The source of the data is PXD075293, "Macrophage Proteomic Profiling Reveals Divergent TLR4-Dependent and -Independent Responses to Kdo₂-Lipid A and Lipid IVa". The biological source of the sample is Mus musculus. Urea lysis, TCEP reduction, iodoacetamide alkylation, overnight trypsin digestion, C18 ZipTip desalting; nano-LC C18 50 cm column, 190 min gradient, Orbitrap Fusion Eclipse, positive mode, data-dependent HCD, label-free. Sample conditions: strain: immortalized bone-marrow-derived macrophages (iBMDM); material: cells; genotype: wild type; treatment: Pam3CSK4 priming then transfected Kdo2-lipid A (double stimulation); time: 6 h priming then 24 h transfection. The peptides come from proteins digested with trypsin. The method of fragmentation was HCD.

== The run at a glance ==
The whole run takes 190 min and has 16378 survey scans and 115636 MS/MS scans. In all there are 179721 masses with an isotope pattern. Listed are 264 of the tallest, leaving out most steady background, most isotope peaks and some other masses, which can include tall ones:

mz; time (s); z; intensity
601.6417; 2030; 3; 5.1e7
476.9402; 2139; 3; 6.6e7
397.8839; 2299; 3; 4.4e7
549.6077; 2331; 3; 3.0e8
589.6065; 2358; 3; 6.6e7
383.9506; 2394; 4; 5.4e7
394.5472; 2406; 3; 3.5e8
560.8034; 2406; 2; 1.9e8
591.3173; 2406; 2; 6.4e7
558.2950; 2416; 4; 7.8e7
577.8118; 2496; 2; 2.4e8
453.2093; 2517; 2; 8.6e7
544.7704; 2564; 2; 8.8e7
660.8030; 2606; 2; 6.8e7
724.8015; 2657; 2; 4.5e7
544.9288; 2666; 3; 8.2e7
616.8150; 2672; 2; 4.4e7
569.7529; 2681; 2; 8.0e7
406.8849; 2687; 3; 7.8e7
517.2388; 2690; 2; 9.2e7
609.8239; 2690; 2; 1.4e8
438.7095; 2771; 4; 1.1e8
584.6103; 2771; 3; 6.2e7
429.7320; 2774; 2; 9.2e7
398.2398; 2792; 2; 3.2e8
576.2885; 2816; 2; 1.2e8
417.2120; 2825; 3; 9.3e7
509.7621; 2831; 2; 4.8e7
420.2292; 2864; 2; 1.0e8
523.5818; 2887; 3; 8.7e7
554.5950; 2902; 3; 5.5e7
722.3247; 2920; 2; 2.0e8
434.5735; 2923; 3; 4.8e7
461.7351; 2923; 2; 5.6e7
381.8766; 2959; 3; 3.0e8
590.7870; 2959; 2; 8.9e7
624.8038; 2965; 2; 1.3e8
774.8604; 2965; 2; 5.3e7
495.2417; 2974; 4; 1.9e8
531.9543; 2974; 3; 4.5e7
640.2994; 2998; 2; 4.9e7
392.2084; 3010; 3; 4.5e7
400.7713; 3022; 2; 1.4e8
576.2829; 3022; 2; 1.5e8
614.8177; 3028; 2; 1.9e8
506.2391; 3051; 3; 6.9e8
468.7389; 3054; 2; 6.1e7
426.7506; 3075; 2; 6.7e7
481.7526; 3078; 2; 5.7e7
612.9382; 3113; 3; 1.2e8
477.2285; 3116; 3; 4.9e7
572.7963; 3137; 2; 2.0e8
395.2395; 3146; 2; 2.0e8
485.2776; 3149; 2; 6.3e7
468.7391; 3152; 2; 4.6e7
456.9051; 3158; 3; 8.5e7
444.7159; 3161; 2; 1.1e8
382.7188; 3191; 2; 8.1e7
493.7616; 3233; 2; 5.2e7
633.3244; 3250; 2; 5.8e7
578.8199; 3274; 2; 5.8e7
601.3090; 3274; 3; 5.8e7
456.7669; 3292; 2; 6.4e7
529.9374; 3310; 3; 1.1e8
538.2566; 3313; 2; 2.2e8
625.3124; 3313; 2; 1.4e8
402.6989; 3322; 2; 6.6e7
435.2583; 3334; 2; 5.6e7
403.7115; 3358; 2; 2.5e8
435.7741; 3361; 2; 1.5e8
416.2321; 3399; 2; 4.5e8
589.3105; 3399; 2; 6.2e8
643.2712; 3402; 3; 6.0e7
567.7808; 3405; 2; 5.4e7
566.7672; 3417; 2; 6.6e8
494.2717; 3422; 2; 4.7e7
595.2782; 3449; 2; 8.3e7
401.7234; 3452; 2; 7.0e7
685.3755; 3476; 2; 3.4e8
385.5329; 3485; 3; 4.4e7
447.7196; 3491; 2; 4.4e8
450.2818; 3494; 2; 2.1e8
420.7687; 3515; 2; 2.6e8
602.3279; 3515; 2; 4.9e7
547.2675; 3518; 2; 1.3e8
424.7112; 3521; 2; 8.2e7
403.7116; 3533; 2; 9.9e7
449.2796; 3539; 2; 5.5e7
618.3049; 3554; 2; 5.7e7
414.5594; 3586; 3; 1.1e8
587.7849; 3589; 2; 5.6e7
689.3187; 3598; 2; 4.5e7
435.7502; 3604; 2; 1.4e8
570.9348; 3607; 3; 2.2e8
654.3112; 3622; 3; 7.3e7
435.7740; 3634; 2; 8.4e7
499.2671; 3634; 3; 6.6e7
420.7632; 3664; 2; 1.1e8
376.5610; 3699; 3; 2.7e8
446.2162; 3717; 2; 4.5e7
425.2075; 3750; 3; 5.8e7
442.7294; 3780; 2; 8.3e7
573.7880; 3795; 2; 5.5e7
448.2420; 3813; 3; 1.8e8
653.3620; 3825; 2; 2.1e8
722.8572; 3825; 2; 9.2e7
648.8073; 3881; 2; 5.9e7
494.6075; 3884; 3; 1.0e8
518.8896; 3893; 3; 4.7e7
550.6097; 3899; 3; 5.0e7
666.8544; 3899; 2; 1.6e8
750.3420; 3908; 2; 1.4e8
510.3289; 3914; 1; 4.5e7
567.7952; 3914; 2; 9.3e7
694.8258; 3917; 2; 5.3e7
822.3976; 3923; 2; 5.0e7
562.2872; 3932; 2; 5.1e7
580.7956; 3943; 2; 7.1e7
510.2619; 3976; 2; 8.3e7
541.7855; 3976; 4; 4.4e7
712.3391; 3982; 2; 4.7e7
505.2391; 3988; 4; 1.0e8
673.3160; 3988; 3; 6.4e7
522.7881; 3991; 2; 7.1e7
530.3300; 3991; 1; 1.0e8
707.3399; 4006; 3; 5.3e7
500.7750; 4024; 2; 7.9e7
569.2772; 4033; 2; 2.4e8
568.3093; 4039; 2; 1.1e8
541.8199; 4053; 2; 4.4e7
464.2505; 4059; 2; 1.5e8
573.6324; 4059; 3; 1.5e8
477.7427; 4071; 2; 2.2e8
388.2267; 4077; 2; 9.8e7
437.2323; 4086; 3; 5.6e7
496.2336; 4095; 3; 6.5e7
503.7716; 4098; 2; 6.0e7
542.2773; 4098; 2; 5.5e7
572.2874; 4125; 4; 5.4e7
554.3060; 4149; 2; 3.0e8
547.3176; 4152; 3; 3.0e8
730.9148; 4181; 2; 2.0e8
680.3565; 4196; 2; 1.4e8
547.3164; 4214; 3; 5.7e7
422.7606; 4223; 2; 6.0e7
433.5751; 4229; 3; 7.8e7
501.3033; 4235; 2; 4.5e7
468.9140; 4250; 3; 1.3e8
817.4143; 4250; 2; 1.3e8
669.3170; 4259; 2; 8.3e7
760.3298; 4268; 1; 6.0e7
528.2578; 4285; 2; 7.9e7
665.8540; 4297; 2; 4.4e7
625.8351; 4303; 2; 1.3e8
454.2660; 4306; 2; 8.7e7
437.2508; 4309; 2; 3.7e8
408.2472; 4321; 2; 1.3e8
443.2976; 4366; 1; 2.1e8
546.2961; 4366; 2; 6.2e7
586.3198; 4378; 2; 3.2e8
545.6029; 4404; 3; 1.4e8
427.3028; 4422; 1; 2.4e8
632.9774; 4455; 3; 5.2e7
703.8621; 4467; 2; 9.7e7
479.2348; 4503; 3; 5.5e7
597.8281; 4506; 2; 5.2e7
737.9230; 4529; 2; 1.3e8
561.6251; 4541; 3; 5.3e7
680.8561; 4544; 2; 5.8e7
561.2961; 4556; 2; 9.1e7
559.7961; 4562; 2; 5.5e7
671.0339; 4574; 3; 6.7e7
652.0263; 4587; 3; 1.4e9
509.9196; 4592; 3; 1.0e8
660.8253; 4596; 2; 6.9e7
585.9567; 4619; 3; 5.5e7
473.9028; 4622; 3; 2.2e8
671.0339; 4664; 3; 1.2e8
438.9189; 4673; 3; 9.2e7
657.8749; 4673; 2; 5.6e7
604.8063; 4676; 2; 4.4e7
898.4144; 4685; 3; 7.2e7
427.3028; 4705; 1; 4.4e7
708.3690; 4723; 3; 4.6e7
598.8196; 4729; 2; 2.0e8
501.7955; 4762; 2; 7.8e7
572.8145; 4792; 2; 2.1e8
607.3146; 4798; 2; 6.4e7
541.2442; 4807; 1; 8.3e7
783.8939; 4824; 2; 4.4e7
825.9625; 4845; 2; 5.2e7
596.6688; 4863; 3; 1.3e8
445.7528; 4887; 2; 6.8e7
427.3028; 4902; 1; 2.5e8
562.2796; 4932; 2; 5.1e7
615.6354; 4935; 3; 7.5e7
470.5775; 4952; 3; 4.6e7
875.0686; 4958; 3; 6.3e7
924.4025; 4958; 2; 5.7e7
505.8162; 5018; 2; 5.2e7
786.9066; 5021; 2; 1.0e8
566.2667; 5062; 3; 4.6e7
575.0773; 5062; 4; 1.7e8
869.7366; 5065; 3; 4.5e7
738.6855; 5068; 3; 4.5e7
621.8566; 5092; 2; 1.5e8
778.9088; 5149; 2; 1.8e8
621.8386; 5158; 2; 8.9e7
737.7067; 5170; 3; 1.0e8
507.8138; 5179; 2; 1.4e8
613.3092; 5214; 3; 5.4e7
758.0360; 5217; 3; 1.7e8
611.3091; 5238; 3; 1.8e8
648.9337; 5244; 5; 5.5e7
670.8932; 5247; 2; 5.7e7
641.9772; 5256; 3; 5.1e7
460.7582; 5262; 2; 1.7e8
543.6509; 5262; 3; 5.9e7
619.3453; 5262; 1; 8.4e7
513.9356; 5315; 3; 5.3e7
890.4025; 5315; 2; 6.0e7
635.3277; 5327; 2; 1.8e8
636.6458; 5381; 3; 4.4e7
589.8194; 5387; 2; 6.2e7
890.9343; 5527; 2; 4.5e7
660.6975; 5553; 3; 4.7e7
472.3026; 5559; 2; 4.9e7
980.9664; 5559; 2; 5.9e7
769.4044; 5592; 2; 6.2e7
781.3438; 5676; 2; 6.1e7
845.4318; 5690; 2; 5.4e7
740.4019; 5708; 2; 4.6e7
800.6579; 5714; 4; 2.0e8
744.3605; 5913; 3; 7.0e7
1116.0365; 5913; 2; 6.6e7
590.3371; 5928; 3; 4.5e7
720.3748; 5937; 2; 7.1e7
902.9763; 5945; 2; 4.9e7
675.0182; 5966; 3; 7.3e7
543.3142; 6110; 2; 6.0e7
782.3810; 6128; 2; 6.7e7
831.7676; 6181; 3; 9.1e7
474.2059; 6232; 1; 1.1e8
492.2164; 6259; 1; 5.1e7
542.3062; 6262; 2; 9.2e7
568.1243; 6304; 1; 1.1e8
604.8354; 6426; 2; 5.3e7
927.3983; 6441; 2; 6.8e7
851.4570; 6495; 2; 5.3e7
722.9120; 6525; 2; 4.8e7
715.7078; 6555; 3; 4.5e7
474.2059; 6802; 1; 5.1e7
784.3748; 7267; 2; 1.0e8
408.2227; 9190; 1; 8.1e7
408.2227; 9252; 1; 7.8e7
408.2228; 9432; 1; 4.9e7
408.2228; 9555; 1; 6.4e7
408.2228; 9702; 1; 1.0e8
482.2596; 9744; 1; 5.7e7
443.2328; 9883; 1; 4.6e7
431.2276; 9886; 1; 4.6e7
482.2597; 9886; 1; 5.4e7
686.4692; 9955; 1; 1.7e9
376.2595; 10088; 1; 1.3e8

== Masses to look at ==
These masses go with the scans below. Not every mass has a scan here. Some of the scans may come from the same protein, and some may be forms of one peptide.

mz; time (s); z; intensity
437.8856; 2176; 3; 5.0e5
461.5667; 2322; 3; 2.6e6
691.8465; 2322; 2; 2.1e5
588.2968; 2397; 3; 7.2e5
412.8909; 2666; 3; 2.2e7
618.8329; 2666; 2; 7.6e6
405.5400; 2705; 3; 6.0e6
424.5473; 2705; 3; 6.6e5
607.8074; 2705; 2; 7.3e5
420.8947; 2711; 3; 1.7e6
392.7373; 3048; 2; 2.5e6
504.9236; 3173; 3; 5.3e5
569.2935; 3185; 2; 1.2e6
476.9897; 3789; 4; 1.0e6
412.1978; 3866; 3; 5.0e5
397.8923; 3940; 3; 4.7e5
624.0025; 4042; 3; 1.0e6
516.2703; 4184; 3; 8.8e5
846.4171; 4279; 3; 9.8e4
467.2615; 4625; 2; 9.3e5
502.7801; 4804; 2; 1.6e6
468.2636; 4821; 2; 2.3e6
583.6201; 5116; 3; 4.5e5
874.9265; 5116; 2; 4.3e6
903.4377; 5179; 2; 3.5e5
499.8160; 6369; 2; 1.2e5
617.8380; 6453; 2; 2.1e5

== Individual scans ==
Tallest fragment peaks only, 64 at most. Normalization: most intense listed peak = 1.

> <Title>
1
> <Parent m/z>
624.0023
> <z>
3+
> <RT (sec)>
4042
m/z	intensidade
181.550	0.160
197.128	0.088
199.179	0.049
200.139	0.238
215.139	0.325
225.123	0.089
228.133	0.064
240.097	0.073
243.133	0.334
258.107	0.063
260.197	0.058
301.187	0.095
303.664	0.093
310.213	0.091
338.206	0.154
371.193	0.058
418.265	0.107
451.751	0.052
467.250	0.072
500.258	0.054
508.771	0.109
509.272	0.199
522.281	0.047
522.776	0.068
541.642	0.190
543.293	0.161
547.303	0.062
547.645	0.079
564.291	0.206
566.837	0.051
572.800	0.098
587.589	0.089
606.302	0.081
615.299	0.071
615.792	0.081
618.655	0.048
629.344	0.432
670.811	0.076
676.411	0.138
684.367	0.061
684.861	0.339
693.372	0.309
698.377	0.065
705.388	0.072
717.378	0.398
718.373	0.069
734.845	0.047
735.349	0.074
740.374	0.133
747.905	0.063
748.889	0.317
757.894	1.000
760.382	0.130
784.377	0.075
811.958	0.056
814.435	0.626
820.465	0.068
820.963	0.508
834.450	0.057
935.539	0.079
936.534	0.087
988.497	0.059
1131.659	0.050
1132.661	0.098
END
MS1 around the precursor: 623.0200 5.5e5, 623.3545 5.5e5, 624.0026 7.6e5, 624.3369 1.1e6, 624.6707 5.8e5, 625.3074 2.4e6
Ranking:
1) ELIEQLQNK(cam)PSDLGTK (probable, 90%)
Assignments: {"y13²⁺": 757.894, "y14²⁺": 814.435, "y11²⁺": 629.344, "y7": 717.378, "y12-NH3²⁺": 684.861, "b2": 243.133, "a2": 215.139, "y13-H2O²⁺": 748.889, "y12²⁺": 693.372, "y10-NH3²⁺": 564.291, "y14³⁺": 543.293, "b3-H2O": 338.206, "y9²⁺": 508.771, "y4": 418.265, "y10²⁺": 572.800, "b2-H2O": 225.123, "internal EQ-H2O": 240.097, "b4-H2O": 467.250, "internal EQ": 258.107, "y12-H2O²⁺": 684.367, "internal IEQ": 371.193, "y9-NH3²⁺": 500.258, "y8²⁺": 451.751}

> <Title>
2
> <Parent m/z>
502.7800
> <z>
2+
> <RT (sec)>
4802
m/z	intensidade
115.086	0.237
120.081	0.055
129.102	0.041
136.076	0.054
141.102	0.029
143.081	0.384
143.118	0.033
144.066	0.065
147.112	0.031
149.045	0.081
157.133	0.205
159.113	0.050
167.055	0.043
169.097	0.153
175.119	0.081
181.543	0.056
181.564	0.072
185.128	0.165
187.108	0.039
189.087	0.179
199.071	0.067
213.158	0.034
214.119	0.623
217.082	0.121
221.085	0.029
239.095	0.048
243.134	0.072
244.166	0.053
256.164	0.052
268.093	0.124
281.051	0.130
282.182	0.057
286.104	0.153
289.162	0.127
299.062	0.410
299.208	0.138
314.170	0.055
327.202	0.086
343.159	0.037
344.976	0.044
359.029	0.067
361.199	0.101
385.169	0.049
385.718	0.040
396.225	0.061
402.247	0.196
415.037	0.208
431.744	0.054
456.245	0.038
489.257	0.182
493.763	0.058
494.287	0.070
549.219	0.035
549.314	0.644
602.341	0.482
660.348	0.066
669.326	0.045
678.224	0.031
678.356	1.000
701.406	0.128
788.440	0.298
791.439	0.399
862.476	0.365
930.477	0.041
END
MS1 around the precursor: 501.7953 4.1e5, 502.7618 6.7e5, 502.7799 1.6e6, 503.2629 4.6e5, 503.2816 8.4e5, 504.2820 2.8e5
Ranking:
1) AAALEFLNR (secure, 99%)
Assignments: {"y5": 678.356, "y4": 549.314, "b3": 214.119, "y6": 791.439, "b2": 143.081, "y7": 862.476, "a2": 115.086, "internal AL-CO": 157.133, "y3": 402.247, "internal AL": 185.128, "a4": 299.208, "y2": 289.162, "b4": 327.202, "y1": 175.119, "internal LE": 243.134, "y5-H2O": 660.348, "y6²⁺": 396.225, "immonium F": 120.081, "internal ALE": 314.170, "y7²⁺": 431.744, "internal AAL": 256.164, "b5": 456.245}

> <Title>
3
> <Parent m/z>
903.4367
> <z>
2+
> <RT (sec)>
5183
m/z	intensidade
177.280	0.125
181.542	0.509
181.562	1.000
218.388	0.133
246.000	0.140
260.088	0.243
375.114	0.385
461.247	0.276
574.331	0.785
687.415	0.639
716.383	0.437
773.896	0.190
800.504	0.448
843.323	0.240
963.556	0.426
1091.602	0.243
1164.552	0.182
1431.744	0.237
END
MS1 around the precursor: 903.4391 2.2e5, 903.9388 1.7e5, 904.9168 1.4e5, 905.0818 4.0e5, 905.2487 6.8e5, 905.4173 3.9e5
Ranking:
1) (cam)-SDDPDQQYLILNTAR (uncertain, 55%)
2) SD(cam)DPDQQYLILNTAR (outside chance, 15%)
Assignments (top candidate): {"y5": 574.331, "y6": 687.415, "y7": 800.504, "y12²⁺": 716.383, "y8": 963.556, "b3": 375.114, "y4": 461.247, "b2": 260.088, "y13²⁺": 773.896}

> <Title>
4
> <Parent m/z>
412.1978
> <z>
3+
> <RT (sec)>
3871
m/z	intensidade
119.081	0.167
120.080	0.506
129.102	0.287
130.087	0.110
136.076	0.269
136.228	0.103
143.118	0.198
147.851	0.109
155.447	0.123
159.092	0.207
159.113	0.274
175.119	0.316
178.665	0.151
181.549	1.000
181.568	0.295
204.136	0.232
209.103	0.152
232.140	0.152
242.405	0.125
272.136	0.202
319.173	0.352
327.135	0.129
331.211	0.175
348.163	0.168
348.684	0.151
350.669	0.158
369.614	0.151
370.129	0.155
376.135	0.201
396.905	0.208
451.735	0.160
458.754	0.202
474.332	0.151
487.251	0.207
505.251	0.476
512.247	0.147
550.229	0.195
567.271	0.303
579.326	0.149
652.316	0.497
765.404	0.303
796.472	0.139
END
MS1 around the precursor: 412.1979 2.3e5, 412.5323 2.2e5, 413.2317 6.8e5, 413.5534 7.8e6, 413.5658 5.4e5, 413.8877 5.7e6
Ranking:
1) TC(cam)AHLFWSGR (secure, 99%)
Assignments: {"immonium F": 120.080, "y5": 652.316, "y4": 505.251, "y3": 319.173, "y1": 175.119, "y9²⁺": 567.271, "y6": 765.404, "immonium W": 159.092, "y8²⁺": 487.251, "y7²⁺": 451.735, "y2": 232.140}

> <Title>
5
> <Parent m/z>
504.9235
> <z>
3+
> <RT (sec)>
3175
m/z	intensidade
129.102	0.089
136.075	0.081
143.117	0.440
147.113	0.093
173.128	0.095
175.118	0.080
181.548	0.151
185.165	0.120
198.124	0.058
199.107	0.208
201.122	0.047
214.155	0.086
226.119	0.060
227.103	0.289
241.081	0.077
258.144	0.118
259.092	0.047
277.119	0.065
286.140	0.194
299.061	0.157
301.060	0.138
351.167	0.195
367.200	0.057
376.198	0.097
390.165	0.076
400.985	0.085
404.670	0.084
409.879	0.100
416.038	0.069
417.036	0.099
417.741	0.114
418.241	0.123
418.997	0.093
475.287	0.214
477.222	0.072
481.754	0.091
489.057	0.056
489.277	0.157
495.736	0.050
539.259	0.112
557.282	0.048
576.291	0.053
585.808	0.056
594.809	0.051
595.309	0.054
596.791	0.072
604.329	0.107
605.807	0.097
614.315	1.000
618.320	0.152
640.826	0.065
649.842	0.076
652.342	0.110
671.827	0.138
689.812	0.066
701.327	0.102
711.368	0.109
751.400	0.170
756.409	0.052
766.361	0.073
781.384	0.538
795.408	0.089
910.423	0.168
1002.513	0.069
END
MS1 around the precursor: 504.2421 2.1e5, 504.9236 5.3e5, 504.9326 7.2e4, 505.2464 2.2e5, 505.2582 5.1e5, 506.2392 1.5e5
Ranking:
1) (cam)-LDPQNHVLYSNR (favoured, 80%)
Assignments: {"y10²⁺": 614.315, "a1": 143.117, "b2": 286.140, "y6": 751.400, "y11²⁺": 671.827, "a2": 258.144, "y4": 539.259, "y5": 652.342, "y10³⁺": 409.879, "y10-NH3²⁺": 605.807, "y3": 376.198, "immonium Y": 136.075, "y1": 175.118, "internal PQNH": 477.222, "y8": 1002.513, "y6-H2O²⁺": 367.200, "internal PQNHV": 576.291, "y9-NH3²⁺": 557.282}

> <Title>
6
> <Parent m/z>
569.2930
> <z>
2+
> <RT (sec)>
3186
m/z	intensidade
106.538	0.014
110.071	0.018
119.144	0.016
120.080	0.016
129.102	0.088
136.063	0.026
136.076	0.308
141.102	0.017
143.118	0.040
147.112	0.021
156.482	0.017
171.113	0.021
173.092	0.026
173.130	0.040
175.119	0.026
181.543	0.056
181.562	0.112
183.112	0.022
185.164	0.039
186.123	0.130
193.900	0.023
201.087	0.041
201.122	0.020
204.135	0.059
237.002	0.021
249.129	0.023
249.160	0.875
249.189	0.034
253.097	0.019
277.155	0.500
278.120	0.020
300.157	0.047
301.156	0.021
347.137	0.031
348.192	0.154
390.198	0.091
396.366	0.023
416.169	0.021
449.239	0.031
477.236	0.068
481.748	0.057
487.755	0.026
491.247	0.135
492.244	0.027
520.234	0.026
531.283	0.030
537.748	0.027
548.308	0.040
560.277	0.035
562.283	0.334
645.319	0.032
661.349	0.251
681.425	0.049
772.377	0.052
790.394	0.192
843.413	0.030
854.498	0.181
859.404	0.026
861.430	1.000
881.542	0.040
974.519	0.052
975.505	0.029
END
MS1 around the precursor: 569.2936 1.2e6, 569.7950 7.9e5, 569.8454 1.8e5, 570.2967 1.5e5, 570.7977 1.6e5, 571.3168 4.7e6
Ranking:
1) YLAEVATGE(cam)K (uncertain, 55%)
2) YLAEVATGEK(cam) (outside chance, 15%)
Assignments (top candidate): {"y8": 861.430, "a2": 249.160, "b2": 277.155, "y5": 562.283, "immonium Y": 136.076, "y6": 661.349, "y7": 790.394, "b3": 348.192, "y4": 491.247, "y3": 390.198, "y1-H2O": 129.102, "b4": 477.236, "y7-H2O": 772.377, "y9": 974.519, "internal AEV": 300.157, "internal AE": 201.087, "internal VA-CO": 143.118, "a4": 449.239, "y8-H2O": 843.413, "internal AT": 173.092, "y1": 147.112, "internal VA": 171.113}

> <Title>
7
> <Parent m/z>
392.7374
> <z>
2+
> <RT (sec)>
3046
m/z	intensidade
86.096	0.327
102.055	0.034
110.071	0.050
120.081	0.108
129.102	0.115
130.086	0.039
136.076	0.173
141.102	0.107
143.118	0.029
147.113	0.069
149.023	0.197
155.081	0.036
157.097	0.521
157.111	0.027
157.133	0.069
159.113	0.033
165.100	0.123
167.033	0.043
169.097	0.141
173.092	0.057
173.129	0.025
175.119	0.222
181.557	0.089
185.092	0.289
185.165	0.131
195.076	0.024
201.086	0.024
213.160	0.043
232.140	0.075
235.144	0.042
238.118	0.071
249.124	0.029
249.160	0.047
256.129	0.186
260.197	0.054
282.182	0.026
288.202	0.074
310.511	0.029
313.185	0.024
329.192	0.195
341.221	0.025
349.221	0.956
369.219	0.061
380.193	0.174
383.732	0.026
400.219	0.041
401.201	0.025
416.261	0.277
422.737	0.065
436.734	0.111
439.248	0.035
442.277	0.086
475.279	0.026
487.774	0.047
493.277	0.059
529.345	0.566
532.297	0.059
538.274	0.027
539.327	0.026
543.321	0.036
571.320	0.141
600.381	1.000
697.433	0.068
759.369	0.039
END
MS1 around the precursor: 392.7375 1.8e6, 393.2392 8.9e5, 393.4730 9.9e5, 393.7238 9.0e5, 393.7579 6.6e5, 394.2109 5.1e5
Ranking:
1) SPALQIR (secure, 98%)
Assignments: {"y5": 600.381, "y6²⁺": 349.221, "y4": 529.345, "a2": 157.097, "immonium L/I": 86.096, "b2": 185.092, "y3": 416.261, "y1": 175.119, "b3": 256.129, "internal PA": 169.097, "internal PA-CO": 141.102, "y2": 288.202, "b3-H2O": 238.118, "y6": 697.433, "precursor-H2O²⁺": 383.732, "internal PAL": 282.182, "internal ALQ": 313.185}

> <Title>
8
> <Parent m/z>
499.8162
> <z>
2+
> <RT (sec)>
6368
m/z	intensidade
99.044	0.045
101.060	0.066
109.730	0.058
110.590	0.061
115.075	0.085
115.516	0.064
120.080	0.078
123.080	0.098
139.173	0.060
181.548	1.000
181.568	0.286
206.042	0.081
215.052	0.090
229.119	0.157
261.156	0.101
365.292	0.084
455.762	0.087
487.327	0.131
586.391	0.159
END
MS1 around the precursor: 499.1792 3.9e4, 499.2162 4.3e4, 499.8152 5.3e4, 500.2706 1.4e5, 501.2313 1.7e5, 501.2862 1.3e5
Ranking:
1) EVAIQVLVK (favoured, 65%)
Assignments: {"y5": 586.391, "b2": 229.119}

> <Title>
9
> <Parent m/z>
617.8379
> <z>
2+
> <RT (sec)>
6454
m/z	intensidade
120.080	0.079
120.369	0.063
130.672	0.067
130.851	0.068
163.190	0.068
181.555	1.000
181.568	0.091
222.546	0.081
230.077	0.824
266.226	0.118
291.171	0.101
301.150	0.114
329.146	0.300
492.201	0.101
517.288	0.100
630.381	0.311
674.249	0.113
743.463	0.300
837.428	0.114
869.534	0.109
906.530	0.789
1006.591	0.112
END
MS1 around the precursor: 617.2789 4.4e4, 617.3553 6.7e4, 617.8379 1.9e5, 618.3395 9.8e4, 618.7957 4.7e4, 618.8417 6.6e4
Ranking: unidentified

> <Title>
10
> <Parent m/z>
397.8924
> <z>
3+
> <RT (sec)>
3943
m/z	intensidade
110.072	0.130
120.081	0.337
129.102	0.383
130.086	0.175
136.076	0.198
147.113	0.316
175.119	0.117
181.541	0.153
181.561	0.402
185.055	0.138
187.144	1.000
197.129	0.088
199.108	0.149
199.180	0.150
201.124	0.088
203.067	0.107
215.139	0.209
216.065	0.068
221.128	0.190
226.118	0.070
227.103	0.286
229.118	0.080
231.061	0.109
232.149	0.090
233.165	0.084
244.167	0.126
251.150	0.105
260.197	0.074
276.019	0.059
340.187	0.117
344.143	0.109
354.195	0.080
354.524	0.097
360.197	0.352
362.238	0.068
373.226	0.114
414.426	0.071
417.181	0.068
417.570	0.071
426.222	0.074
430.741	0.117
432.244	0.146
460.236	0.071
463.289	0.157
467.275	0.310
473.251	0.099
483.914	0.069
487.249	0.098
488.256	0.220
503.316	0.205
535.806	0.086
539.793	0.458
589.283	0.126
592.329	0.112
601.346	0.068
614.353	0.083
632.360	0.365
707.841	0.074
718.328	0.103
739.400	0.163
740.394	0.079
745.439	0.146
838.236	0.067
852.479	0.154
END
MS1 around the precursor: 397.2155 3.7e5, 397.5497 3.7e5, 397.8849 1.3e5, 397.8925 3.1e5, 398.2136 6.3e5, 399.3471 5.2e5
Ranking:
1) LPELFETSKK (secure, 99%)
Assignments: {"y9²⁺": 539.793, "y1-H2O": 129.102, "y9³⁺": 360.197, "immonium F": 120.081, "y1": 147.113, "y1-NH3": 130.086, "y6": 739.400, "y4": 463.289, "y7": 852.479, "b3": 340.187, "y5": 592.329, "y4²⁺": 232.149, "y3": 362.238}

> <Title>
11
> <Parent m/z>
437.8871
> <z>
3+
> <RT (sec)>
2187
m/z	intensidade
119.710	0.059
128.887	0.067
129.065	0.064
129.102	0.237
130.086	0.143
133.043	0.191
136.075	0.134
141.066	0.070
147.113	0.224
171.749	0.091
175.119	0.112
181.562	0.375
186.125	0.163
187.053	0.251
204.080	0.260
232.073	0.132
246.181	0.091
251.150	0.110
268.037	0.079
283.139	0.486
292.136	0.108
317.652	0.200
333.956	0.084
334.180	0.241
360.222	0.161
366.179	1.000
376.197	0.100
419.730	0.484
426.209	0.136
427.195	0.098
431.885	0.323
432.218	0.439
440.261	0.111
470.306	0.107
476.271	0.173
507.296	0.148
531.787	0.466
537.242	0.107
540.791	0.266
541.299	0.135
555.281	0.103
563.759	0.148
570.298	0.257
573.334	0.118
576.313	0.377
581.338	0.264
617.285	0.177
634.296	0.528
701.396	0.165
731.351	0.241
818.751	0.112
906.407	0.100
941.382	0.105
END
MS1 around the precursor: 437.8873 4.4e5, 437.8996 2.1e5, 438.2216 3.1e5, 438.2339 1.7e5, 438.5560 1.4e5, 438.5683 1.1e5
Ranking:
1) C(cam)AELHQNVNVK (secure, 99%)
Assignments: {"y7²⁺": 419.730, "y9-H2O²⁺": 531.787, "precursor-NH3³⁺": 432.218, "y10²⁺": 576.313, "precursor-H2O³⁺": 431.885, "y9²⁺": 540.791, "a2": 204.080, "y1-H2O": 129.102, "y1": 147.113, "a1": 133.043, "y8²⁺": 476.271, "y6": 701.396, "y3": 360.222, "y1-NH3": 130.086, "b2": 232.073, "y5": 573.334, "y2": 246.181}

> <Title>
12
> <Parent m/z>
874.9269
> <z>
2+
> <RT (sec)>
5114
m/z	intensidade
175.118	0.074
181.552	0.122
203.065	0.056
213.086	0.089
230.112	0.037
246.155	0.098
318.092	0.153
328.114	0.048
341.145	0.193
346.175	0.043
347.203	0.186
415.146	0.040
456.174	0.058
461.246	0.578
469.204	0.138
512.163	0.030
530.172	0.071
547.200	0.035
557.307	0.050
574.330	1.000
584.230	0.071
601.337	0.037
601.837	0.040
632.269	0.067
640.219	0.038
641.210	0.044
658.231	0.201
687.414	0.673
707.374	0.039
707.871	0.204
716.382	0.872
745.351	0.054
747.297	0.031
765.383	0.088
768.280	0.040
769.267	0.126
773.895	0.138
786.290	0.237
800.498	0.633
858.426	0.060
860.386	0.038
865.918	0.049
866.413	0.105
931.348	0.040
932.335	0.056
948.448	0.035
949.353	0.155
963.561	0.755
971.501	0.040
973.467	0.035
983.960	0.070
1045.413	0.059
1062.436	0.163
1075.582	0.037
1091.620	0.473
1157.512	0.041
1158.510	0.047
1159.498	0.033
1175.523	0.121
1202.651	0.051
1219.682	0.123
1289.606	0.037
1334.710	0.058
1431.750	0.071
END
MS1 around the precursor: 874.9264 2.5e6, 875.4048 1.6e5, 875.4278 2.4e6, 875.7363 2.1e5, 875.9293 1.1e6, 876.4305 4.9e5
Ranking:
1) SDDPDQQYLILNTAR (secure, 99%)
Assignments: {"y5": 574.330, "y12²⁺": 716.382, "y8": 963.561, "y6": 687.414, "y7": 800.498, "y4": 461.246, "y9": 1091.620, "b7": 786.290, "y12-NH3²⁺": 707.871, "b6": 658.231, "internal PDQ": 341.145, "y3": 347.203, "b9": 1062.436, "b8": 949.353, "b3": 318.092, "y13²⁺": 773.895, "internal PDQQ": 469.204, "b7-NH3": 769.267, "y10": 1219.682, "b10": 1175.523, "precursor-NH3²⁺": 866.413, "y2": 246.155, "internal DP": 213.086, "y13-NH3²⁺": 765.383, "y1": 175.118, "b5": 530.172, "y12": 1431.750, "internal PDQQY": 632.269, "b9-NH3": 1045.413, "y11": 1334.710, "internal DPDQ": 456.174, "b2": 203.065, "internal PDQQYL": 745.351, "y10-NH3": 1202.651, "y5-NH3": 557.307, "precursor-H2O²⁺": 865.918, "internal DDP": 328.114, "b10-H2O 13C": 1158.510, "b6-NH3": 641.210, "b10-H2O": 1157.512, "b4": 415.146, "y10-H2O²⁺ 13C": 601.837, "b8-H2O": 931.348, "b7-H2O": 768.280, "y12-H2O²⁺": 707.374, "b6-H2O": 640.219, "y10-H2O²⁺": 601.337, "b5-H2O": 512.163}

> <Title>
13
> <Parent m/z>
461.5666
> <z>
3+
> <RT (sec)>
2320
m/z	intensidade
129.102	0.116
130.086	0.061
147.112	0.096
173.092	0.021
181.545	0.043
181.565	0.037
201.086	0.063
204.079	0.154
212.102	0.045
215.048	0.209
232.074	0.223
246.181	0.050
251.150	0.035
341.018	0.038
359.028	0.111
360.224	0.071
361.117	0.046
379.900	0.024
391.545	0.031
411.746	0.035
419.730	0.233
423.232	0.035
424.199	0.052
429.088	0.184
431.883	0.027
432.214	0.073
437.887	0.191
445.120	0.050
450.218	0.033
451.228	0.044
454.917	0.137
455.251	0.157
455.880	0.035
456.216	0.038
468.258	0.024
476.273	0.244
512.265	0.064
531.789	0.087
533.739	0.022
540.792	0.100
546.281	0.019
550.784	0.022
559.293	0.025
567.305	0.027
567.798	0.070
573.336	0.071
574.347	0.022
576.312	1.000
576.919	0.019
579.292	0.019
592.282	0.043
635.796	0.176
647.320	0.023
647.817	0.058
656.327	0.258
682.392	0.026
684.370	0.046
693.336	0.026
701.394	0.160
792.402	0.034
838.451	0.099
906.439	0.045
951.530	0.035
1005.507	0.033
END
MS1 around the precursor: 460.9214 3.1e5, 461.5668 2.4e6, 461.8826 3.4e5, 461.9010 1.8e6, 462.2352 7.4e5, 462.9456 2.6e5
Compared with scan 11, this peptide measures about 71.04 Da heavier. The peaks in common include that scan's y2, y3, y5, y6, y7²⁺, y8²⁺, y9²⁺ and y10²⁺.
Ranking:
1) AC(cam)AELHQNVNVK (secure, 99%)
Assignments: {"y10²⁺": 576.312, "y11²⁺": 656.327, "y8²⁺": 476.273, "y7²⁺": 419.730, "b2": 232.074, "y11³⁺": 437.887, "y6": 701.394, "a2": 204.079, "y1-H2O": 129.102, "y9²⁺": 540.792, "y7": 838.451, "y1": 147.112, "y9-H2O²⁺": 531.789, "y3": 360.224, "y5": 573.336, "y10-NH3²⁺": 567.798, "internal AE": 201.086, "y1-NH3": 130.086, "y11-NH3²⁺": 647.817, "y2": 246.181, "y6-NH3": 684.370, "internal C(cam)AE": 361.117, "internal AELH": 451.228, "y8": 951.530, "internal LH": 251.150, "y10-H2O²⁺": 567.305, "y11-H2O²⁺": 647.320, "internal AE-CO": 173.092}

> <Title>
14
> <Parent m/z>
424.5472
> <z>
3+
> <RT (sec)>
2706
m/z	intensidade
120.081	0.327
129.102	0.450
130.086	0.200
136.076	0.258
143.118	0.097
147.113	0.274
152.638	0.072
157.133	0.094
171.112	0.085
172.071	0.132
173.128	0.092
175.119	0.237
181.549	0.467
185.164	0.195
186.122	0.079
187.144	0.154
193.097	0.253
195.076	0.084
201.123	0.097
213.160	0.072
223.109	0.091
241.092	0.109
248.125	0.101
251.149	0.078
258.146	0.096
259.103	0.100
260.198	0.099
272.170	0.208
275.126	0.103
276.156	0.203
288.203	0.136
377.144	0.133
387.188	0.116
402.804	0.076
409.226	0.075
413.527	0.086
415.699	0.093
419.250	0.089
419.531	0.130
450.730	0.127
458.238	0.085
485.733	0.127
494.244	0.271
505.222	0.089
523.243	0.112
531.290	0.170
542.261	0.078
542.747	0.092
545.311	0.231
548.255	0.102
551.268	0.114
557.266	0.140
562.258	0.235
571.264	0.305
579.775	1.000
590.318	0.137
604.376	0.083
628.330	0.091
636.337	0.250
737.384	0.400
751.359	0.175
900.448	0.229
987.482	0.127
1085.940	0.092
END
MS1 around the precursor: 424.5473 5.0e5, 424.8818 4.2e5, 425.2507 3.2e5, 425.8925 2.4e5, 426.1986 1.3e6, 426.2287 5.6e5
Ranking:
1) IGNSYFK(cam)EEK (favoured, 70%)
Assignments: {"y9²⁺": 579.775, "y1-H2O": 129.102, "y5": 737.384, "immonium F": 120.081, "y9-NH3²⁺": 571.264, "y1": 147.113, "y7²⁺": 494.244, "immonium Y": 136.076, "y6": 900.448, "y2": 276.156, "y1-NH3": 130.086, "y4": 590.318, "internal GN": 172.071, "y6²⁺": 450.730, "y7-NH3²⁺": 485.733, "y7": 987.482, "y3-H2O": 387.188, "y8²⁺": 551.268, "internal GNS-H2O": 241.092, "internal GNS": 259.103, "a2": 143.118, "y2-H2O": 258.146, "y8-NH3²⁺": 542.747, "b2": 171.112, "y8-H2O²⁺": 542.261}

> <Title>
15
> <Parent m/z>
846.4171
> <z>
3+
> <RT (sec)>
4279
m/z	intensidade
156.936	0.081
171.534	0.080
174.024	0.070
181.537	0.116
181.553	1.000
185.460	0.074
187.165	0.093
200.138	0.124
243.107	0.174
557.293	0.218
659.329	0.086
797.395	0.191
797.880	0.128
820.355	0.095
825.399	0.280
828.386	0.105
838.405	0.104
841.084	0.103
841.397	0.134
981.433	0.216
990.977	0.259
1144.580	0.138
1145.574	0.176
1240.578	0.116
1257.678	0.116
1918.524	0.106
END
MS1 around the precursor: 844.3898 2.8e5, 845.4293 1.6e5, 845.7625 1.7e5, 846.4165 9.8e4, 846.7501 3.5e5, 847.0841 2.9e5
Ranking:
1) AKELDPTNM(ox)TYITNQAAVHFEK (uncertain, 60%)
Assignments: {"y17²⁺": 990.977, "b5": 557.293, "y10 13C": 1145.574, "y10": 1144.580, "b2": 200.138, "y11": 1257.678}

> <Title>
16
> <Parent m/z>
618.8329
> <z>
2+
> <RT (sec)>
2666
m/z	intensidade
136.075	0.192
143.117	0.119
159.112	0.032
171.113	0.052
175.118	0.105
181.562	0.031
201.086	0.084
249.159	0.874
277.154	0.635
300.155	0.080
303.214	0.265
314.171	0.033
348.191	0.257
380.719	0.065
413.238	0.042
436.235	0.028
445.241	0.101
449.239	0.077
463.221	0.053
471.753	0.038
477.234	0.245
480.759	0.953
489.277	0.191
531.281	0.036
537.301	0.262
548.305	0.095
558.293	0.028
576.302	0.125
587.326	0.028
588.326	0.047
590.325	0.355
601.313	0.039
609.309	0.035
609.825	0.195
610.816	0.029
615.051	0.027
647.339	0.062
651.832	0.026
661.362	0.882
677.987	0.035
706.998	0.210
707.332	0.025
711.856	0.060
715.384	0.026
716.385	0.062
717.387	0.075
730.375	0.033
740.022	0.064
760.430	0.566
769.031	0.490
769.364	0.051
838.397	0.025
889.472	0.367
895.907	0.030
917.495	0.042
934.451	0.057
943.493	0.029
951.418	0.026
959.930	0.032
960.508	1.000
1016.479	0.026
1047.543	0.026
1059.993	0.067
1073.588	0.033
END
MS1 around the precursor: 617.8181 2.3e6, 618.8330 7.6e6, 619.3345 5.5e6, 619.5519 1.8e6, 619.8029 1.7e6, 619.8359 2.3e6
Ranking:
1) YLAEVATGEKR (secure, 99%)
Assignments: {"y9": 960.508, "y9²⁺": 480.759, "y6": 661.362, "a2": 249.159, "b2": 277.154, "y7": 760.430, "y8": 889.472, "y5": 590.325, "y2": 303.214, "y10²⁺": 537.301, "b3": 348.191, "b4": 477.234, "precursor-H2O²⁺": 609.825, "immonium Y": 136.075, "y4": 489.277, "b5": 576.302, "internal VA-CO": 143.117, "y1": 175.118, "y8²⁺": 445.241, "a5": 548.305, "internal AE": 201.086, "internal AEV": 300.155, "a4": 449.239, "y7²⁺": 380.719, "b6": 647.339, "b9": 934.451, "internal VA": 171.113, "internal LAEV": 413.238, "y9-H2O²⁺": 471.753, "internal LAE": 314.171, "b7-H2O": 730.375, "y10": 1073.588, "y8-H2O²⁺": 436.235, "b5-H2O": 558.293}

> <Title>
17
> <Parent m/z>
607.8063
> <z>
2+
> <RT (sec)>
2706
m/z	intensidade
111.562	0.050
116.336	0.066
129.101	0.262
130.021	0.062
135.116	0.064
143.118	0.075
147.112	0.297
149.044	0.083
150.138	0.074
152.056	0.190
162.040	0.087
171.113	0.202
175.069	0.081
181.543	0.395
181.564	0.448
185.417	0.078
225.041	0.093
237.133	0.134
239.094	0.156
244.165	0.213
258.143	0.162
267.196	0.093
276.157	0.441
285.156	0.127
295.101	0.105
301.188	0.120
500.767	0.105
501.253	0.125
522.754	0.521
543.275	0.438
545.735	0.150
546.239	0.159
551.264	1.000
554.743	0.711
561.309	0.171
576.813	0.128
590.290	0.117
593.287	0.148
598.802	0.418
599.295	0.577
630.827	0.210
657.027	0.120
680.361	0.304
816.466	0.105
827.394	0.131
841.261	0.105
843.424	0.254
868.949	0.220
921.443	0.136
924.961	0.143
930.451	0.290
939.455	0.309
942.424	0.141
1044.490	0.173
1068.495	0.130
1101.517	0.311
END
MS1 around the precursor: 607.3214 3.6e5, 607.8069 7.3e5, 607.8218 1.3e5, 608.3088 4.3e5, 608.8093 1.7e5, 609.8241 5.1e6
Ranking:
1) IGNSYFKEEK (secure, 99%)
Assignments: {"y9²⁺": 551.264, "precursor-NH3²⁺": 599.295, "y8²⁺": 522.754, "y2": 276.157, "precursor-H2O²⁺": 598.802, "y9": 1101.517, "b8": 939.455, "y5": 680.361, "y1": 147.112, "y7": 930.451, "y1-H2O": 129.101, "y6": 843.424, "b2": 171.113, "y8": 1044.490, "y2-H2O": 258.143, "b8-H2O": 921.443, "b9": 1068.495, "b3": 285.156, "a2": 143.118}

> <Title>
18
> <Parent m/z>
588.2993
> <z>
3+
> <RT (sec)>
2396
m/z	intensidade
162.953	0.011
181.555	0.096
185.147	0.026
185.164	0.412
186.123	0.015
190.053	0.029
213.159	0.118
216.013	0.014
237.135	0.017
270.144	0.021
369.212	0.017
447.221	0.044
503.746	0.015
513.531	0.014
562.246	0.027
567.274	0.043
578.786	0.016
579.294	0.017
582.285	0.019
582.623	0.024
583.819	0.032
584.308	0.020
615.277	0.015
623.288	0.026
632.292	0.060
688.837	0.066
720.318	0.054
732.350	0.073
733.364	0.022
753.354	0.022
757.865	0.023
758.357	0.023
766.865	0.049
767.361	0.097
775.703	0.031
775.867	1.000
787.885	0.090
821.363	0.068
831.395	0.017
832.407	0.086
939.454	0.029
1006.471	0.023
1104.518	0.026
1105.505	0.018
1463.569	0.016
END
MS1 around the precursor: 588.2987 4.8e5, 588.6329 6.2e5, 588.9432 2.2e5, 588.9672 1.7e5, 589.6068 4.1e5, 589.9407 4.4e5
Ranking:
1) VISSIEQK(cam)TSADGNEK (probable, 90%)
Assignments: {"y14²⁺": 775.867, "a2": 185.164, "b2": 213.159, "y14-NH3²⁺": 767.361, "y15²⁺": 832.407, "y13²⁺": 732.350, "y8": 821.363, "y12²⁺": 688.837, "y11²⁺": 632.292, "y7": 720.318, "y14-H2O²⁺": 766.865, "y4": 447.221, "y5": 562.246, "y11-H2O²⁺": 623.288, "precursor-NH3³⁺": 582.623, "y9": 1006.471, "b4-H2O": 369.212, "y9²⁺": 503.746, "y6-H2O": 615.277}

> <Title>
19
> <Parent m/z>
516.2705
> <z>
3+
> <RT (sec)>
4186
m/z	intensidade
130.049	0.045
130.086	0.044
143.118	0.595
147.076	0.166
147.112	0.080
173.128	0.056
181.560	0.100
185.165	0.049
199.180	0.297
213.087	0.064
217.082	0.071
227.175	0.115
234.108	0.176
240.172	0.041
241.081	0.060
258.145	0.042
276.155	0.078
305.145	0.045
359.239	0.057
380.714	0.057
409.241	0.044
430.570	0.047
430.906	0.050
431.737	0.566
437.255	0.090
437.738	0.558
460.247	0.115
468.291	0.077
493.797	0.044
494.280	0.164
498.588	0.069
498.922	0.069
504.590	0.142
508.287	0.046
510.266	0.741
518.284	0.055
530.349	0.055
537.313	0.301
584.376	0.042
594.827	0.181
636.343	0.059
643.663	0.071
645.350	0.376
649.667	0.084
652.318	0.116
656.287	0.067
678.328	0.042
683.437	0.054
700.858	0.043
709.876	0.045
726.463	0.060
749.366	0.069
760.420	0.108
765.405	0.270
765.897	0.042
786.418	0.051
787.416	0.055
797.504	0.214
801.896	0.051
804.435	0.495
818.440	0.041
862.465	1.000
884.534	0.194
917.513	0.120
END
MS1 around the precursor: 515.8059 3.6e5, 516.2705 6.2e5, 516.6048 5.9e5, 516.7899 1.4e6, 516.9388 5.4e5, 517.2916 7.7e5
Ranking:
1) QETDSLLNKIEEK (secure, 99%)
Assignments: {"precursor-H2O³⁺": 510.266, "y11²⁺": 645.350, "y9²⁺": 537.313, "y10²⁺": 594.827, "y6": 760.420, "y7²⁺": 437.255, "y1": 147.112, "y2": 276.155, "b6-H2O": 656.287, "b2-NH3": 241.081, "y11-H2O²⁺": 636.343, "y6²⁺": 380.714, "y4": 518.284, "y11³⁺ 13C": 430.906, "y11³⁺": 430.570, "y12²⁺": 709.876, "y1-NH3": 130.086, "y8²⁺": 493.797, "y2-H2O": 258.145}

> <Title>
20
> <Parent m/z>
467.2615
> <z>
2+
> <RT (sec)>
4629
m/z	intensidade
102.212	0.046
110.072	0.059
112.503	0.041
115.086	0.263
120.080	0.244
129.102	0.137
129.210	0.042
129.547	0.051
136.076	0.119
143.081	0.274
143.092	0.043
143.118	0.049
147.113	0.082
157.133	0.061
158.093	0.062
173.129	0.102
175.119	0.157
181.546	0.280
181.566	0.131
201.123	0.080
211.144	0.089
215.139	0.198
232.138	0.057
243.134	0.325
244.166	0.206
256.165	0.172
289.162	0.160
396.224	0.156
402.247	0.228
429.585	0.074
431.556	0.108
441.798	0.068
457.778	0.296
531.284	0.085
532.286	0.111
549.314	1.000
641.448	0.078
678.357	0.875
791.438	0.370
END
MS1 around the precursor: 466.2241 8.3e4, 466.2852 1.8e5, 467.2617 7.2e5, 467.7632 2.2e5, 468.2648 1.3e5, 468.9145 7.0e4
Relative to scan 2, this peptide measures about 71.04 Da lighter. The peaks in common include that scan's b2, y1, y2, y3, y4, y5, y6 and y6²⁺. Shifted by that mass: scan 2's b4 to 256.165 (b3 here).
Ranking:
1) AALEFLNR (secure, 99%)
Assignments: {"y4": 549.314, "y5": 678.357, "y6": 791.438, "internal LE": 243.134, "b2": 143.081, "a2": 115.086, "immonium F": 120.080, "y3": 402.247, "internal LE-CO": 215.139, "b3": 256.165, "y2": 289.162, "y1": 175.119, "y6²⁺": 396.224, "y1-NH3": 158.093}

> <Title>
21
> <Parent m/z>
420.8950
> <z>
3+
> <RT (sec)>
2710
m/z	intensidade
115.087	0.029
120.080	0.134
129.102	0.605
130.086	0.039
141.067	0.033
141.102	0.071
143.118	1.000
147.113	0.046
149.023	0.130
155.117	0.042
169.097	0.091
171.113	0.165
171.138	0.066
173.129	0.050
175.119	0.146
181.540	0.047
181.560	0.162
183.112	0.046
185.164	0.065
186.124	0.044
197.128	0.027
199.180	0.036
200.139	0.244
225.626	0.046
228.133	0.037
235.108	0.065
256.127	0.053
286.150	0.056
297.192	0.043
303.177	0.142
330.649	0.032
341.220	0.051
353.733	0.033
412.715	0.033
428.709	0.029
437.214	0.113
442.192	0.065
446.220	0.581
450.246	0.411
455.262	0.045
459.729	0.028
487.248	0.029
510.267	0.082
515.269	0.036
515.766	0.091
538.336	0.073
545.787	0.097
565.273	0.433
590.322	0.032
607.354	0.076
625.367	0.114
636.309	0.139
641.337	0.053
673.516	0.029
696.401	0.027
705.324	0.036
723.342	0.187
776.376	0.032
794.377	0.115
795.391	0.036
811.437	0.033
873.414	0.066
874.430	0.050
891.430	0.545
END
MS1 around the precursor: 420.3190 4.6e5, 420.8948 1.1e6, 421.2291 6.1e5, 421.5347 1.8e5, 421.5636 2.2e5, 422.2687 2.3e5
Ranking:
1) GIAKPASADFQR (secure, 99%)
Assignments: {"a2": 143.118, "y8²⁺": 446.220, "y8": 891.430, "y4": 565.273, "y3": 450.246, "internal AK": 200.139, "y6": 723.342, "b2": 171.113, "y1": 175.119, "y2": 303.177, "y5": 636.309, "immonium F": 120.080, "y7": 794.377, "b7": 625.367, "y8-H2O²⁺": 437.214, "y10²⁺": 545.787, "internal PA": 169.097, "y9²⁺": 510.267, "b7-H2O": 607.354, "b6": 538.336, "internal PA-CO": 141.102, "y8-H2O": 873.414, "internal PASAD": 442.192, "y2-NH3": 286.150, "internal PAS": 256.127, "y3²⁺": 225.626, "internal AKP": 297.192, "y6-H2O": 705.324, "b9": 811.437, "y7-H2O": 776.376, "b8": 696.401}

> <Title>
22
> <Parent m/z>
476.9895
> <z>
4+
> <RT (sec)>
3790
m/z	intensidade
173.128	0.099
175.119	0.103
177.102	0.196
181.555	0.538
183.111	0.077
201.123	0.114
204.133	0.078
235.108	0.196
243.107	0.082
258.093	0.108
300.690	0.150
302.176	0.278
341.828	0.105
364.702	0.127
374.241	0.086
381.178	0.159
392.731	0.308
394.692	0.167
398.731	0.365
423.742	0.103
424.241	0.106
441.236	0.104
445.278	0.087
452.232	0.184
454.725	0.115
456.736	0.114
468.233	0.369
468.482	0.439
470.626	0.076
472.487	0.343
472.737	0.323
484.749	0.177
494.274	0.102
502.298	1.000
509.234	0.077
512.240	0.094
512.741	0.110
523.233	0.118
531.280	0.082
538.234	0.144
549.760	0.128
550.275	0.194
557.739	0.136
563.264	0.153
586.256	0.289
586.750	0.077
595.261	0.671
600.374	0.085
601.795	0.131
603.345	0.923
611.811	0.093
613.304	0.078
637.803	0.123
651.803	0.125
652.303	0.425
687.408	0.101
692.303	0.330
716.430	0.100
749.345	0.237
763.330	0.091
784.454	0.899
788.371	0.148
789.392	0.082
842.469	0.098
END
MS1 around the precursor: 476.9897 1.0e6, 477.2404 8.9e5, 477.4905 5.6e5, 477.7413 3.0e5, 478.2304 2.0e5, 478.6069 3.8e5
Ranking:
1) KDIHFM(ox)PC(cam)SGLTGANLK (favoured, 65%)
2) KDIHFM(ox)PC(cam)SGLTGANIK (outside chance, 30%)
Assignments (top candidate): {"y5": 502.298, "y6": 603.345, "b10²⁺": 595.261, "precursor-H2O⁴⁺": 472.487, "precursor-NH3⁴⁺": 472.737, "b10-H2O²⁺": 586.256, "y6²⁺": 302.176, "b6²⁺": 394.692, "b6": 788.371, "b9-H2O²⁺": 557.739, "b11²⁺": 651.803, "b8²⁺": 523.233, "b4": 494.274, "y7": 716.430, "y9-H2O": 842.469, "y4": 445.278, "y3": 374.241, "internal GAN": 243.107, "b10-NH3²⁺": 586.750}

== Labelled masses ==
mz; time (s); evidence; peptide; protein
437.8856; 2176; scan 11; C(cam)AELHQNVNVK; Vps35
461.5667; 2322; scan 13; AC(cam)AELHQNVNVK; Vps35
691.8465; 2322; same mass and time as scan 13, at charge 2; AC(cam)AELHQNVNVK; Vps35
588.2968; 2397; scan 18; VISSIEQK(cam)TSADGNEK; Ywhag
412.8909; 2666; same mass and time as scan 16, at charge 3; YLAEVATGEKR; Ywhag
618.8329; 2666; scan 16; YLAEVATGEKR; Ywhag
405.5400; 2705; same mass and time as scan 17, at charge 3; IGNSYFKEEK; Stip1
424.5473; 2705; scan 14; IGNSYFK(cam)EEK (uncertain); Stip1, if the peptide is right
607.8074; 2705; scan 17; IGNSYFKEEK; Stip1
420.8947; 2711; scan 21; GIAKPASADFQR; Igbp1
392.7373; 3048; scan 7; SPALQIR; Ube2n (or a close relative)
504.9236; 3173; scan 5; (cam)-LDPQNHVLYSNR (uncertain); Stip1, if the peptide is right
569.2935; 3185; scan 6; YLAEVATGE(cam)K (uncertain); Ywhag, if the peptide is right
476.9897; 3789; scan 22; KDIHFM(ox)PC(cam)SGLTGANLK (I or L uncertain); Gspt1 (or a close relative)
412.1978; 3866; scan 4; TC(cam)AHLFWSGR; Vps35
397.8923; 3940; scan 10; LPELFETSKK; Igbp1
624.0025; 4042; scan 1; ELIEQLQNK(cam)PSDLGTK; Stip1
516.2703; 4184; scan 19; QETDSLLNKIEEK; Sms
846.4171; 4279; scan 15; AKELDPTNM(ox)TYITNQAAVHFEK (uncertain); Stip1, if the peptide is right
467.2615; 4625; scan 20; AALEFLNR; Stip1
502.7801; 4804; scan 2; AAALEFLNR; Stip1
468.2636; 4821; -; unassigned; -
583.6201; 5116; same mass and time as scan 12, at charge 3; SDDPDQQYLILNTAR; Vps35
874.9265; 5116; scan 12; SDDPDQQYLILNTAR; Vps35
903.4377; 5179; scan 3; (cam)-SDDPDQQYLILNTAR (uncertain); Vps35, if the peptide is right
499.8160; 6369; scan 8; EVAIQVLVK (uncertain); Anapc1, if the peptide is right
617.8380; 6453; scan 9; unassigned; -

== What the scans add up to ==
- Scans 1, 2, 17 and 20: 4 peptides of Stress-induced-phosphoprotein 1 (Stip1, Q60864). These scans cover residues 79-87, 154-169 and 306-315 of its 543 residues. Scans 5, 14 and 15 may belong here too.
- Scans 4, 11, 12 and 13: 4 peptides of Vacuolar protein sorting-associated protein 35 (Vps35, Q9EQH3). These scans cover residues 285-296, 500-514 and 672-681 of its 796 residues. Scan 3 may belong here too.
- Scans 10 and 21: 2 peptides of Immunoglobulin-binding protein 1 (Igbp1, Q61249). These scans cover residues 13-22 and 285-296 of its 340 residues.
- Scans 16 and 18: 2 peptides of 14-3-3 protein gamma (Ywhag, P61982). These scans cover residues 62-77 and 133-143 of its 247 residues. Scan 6 may belong here too.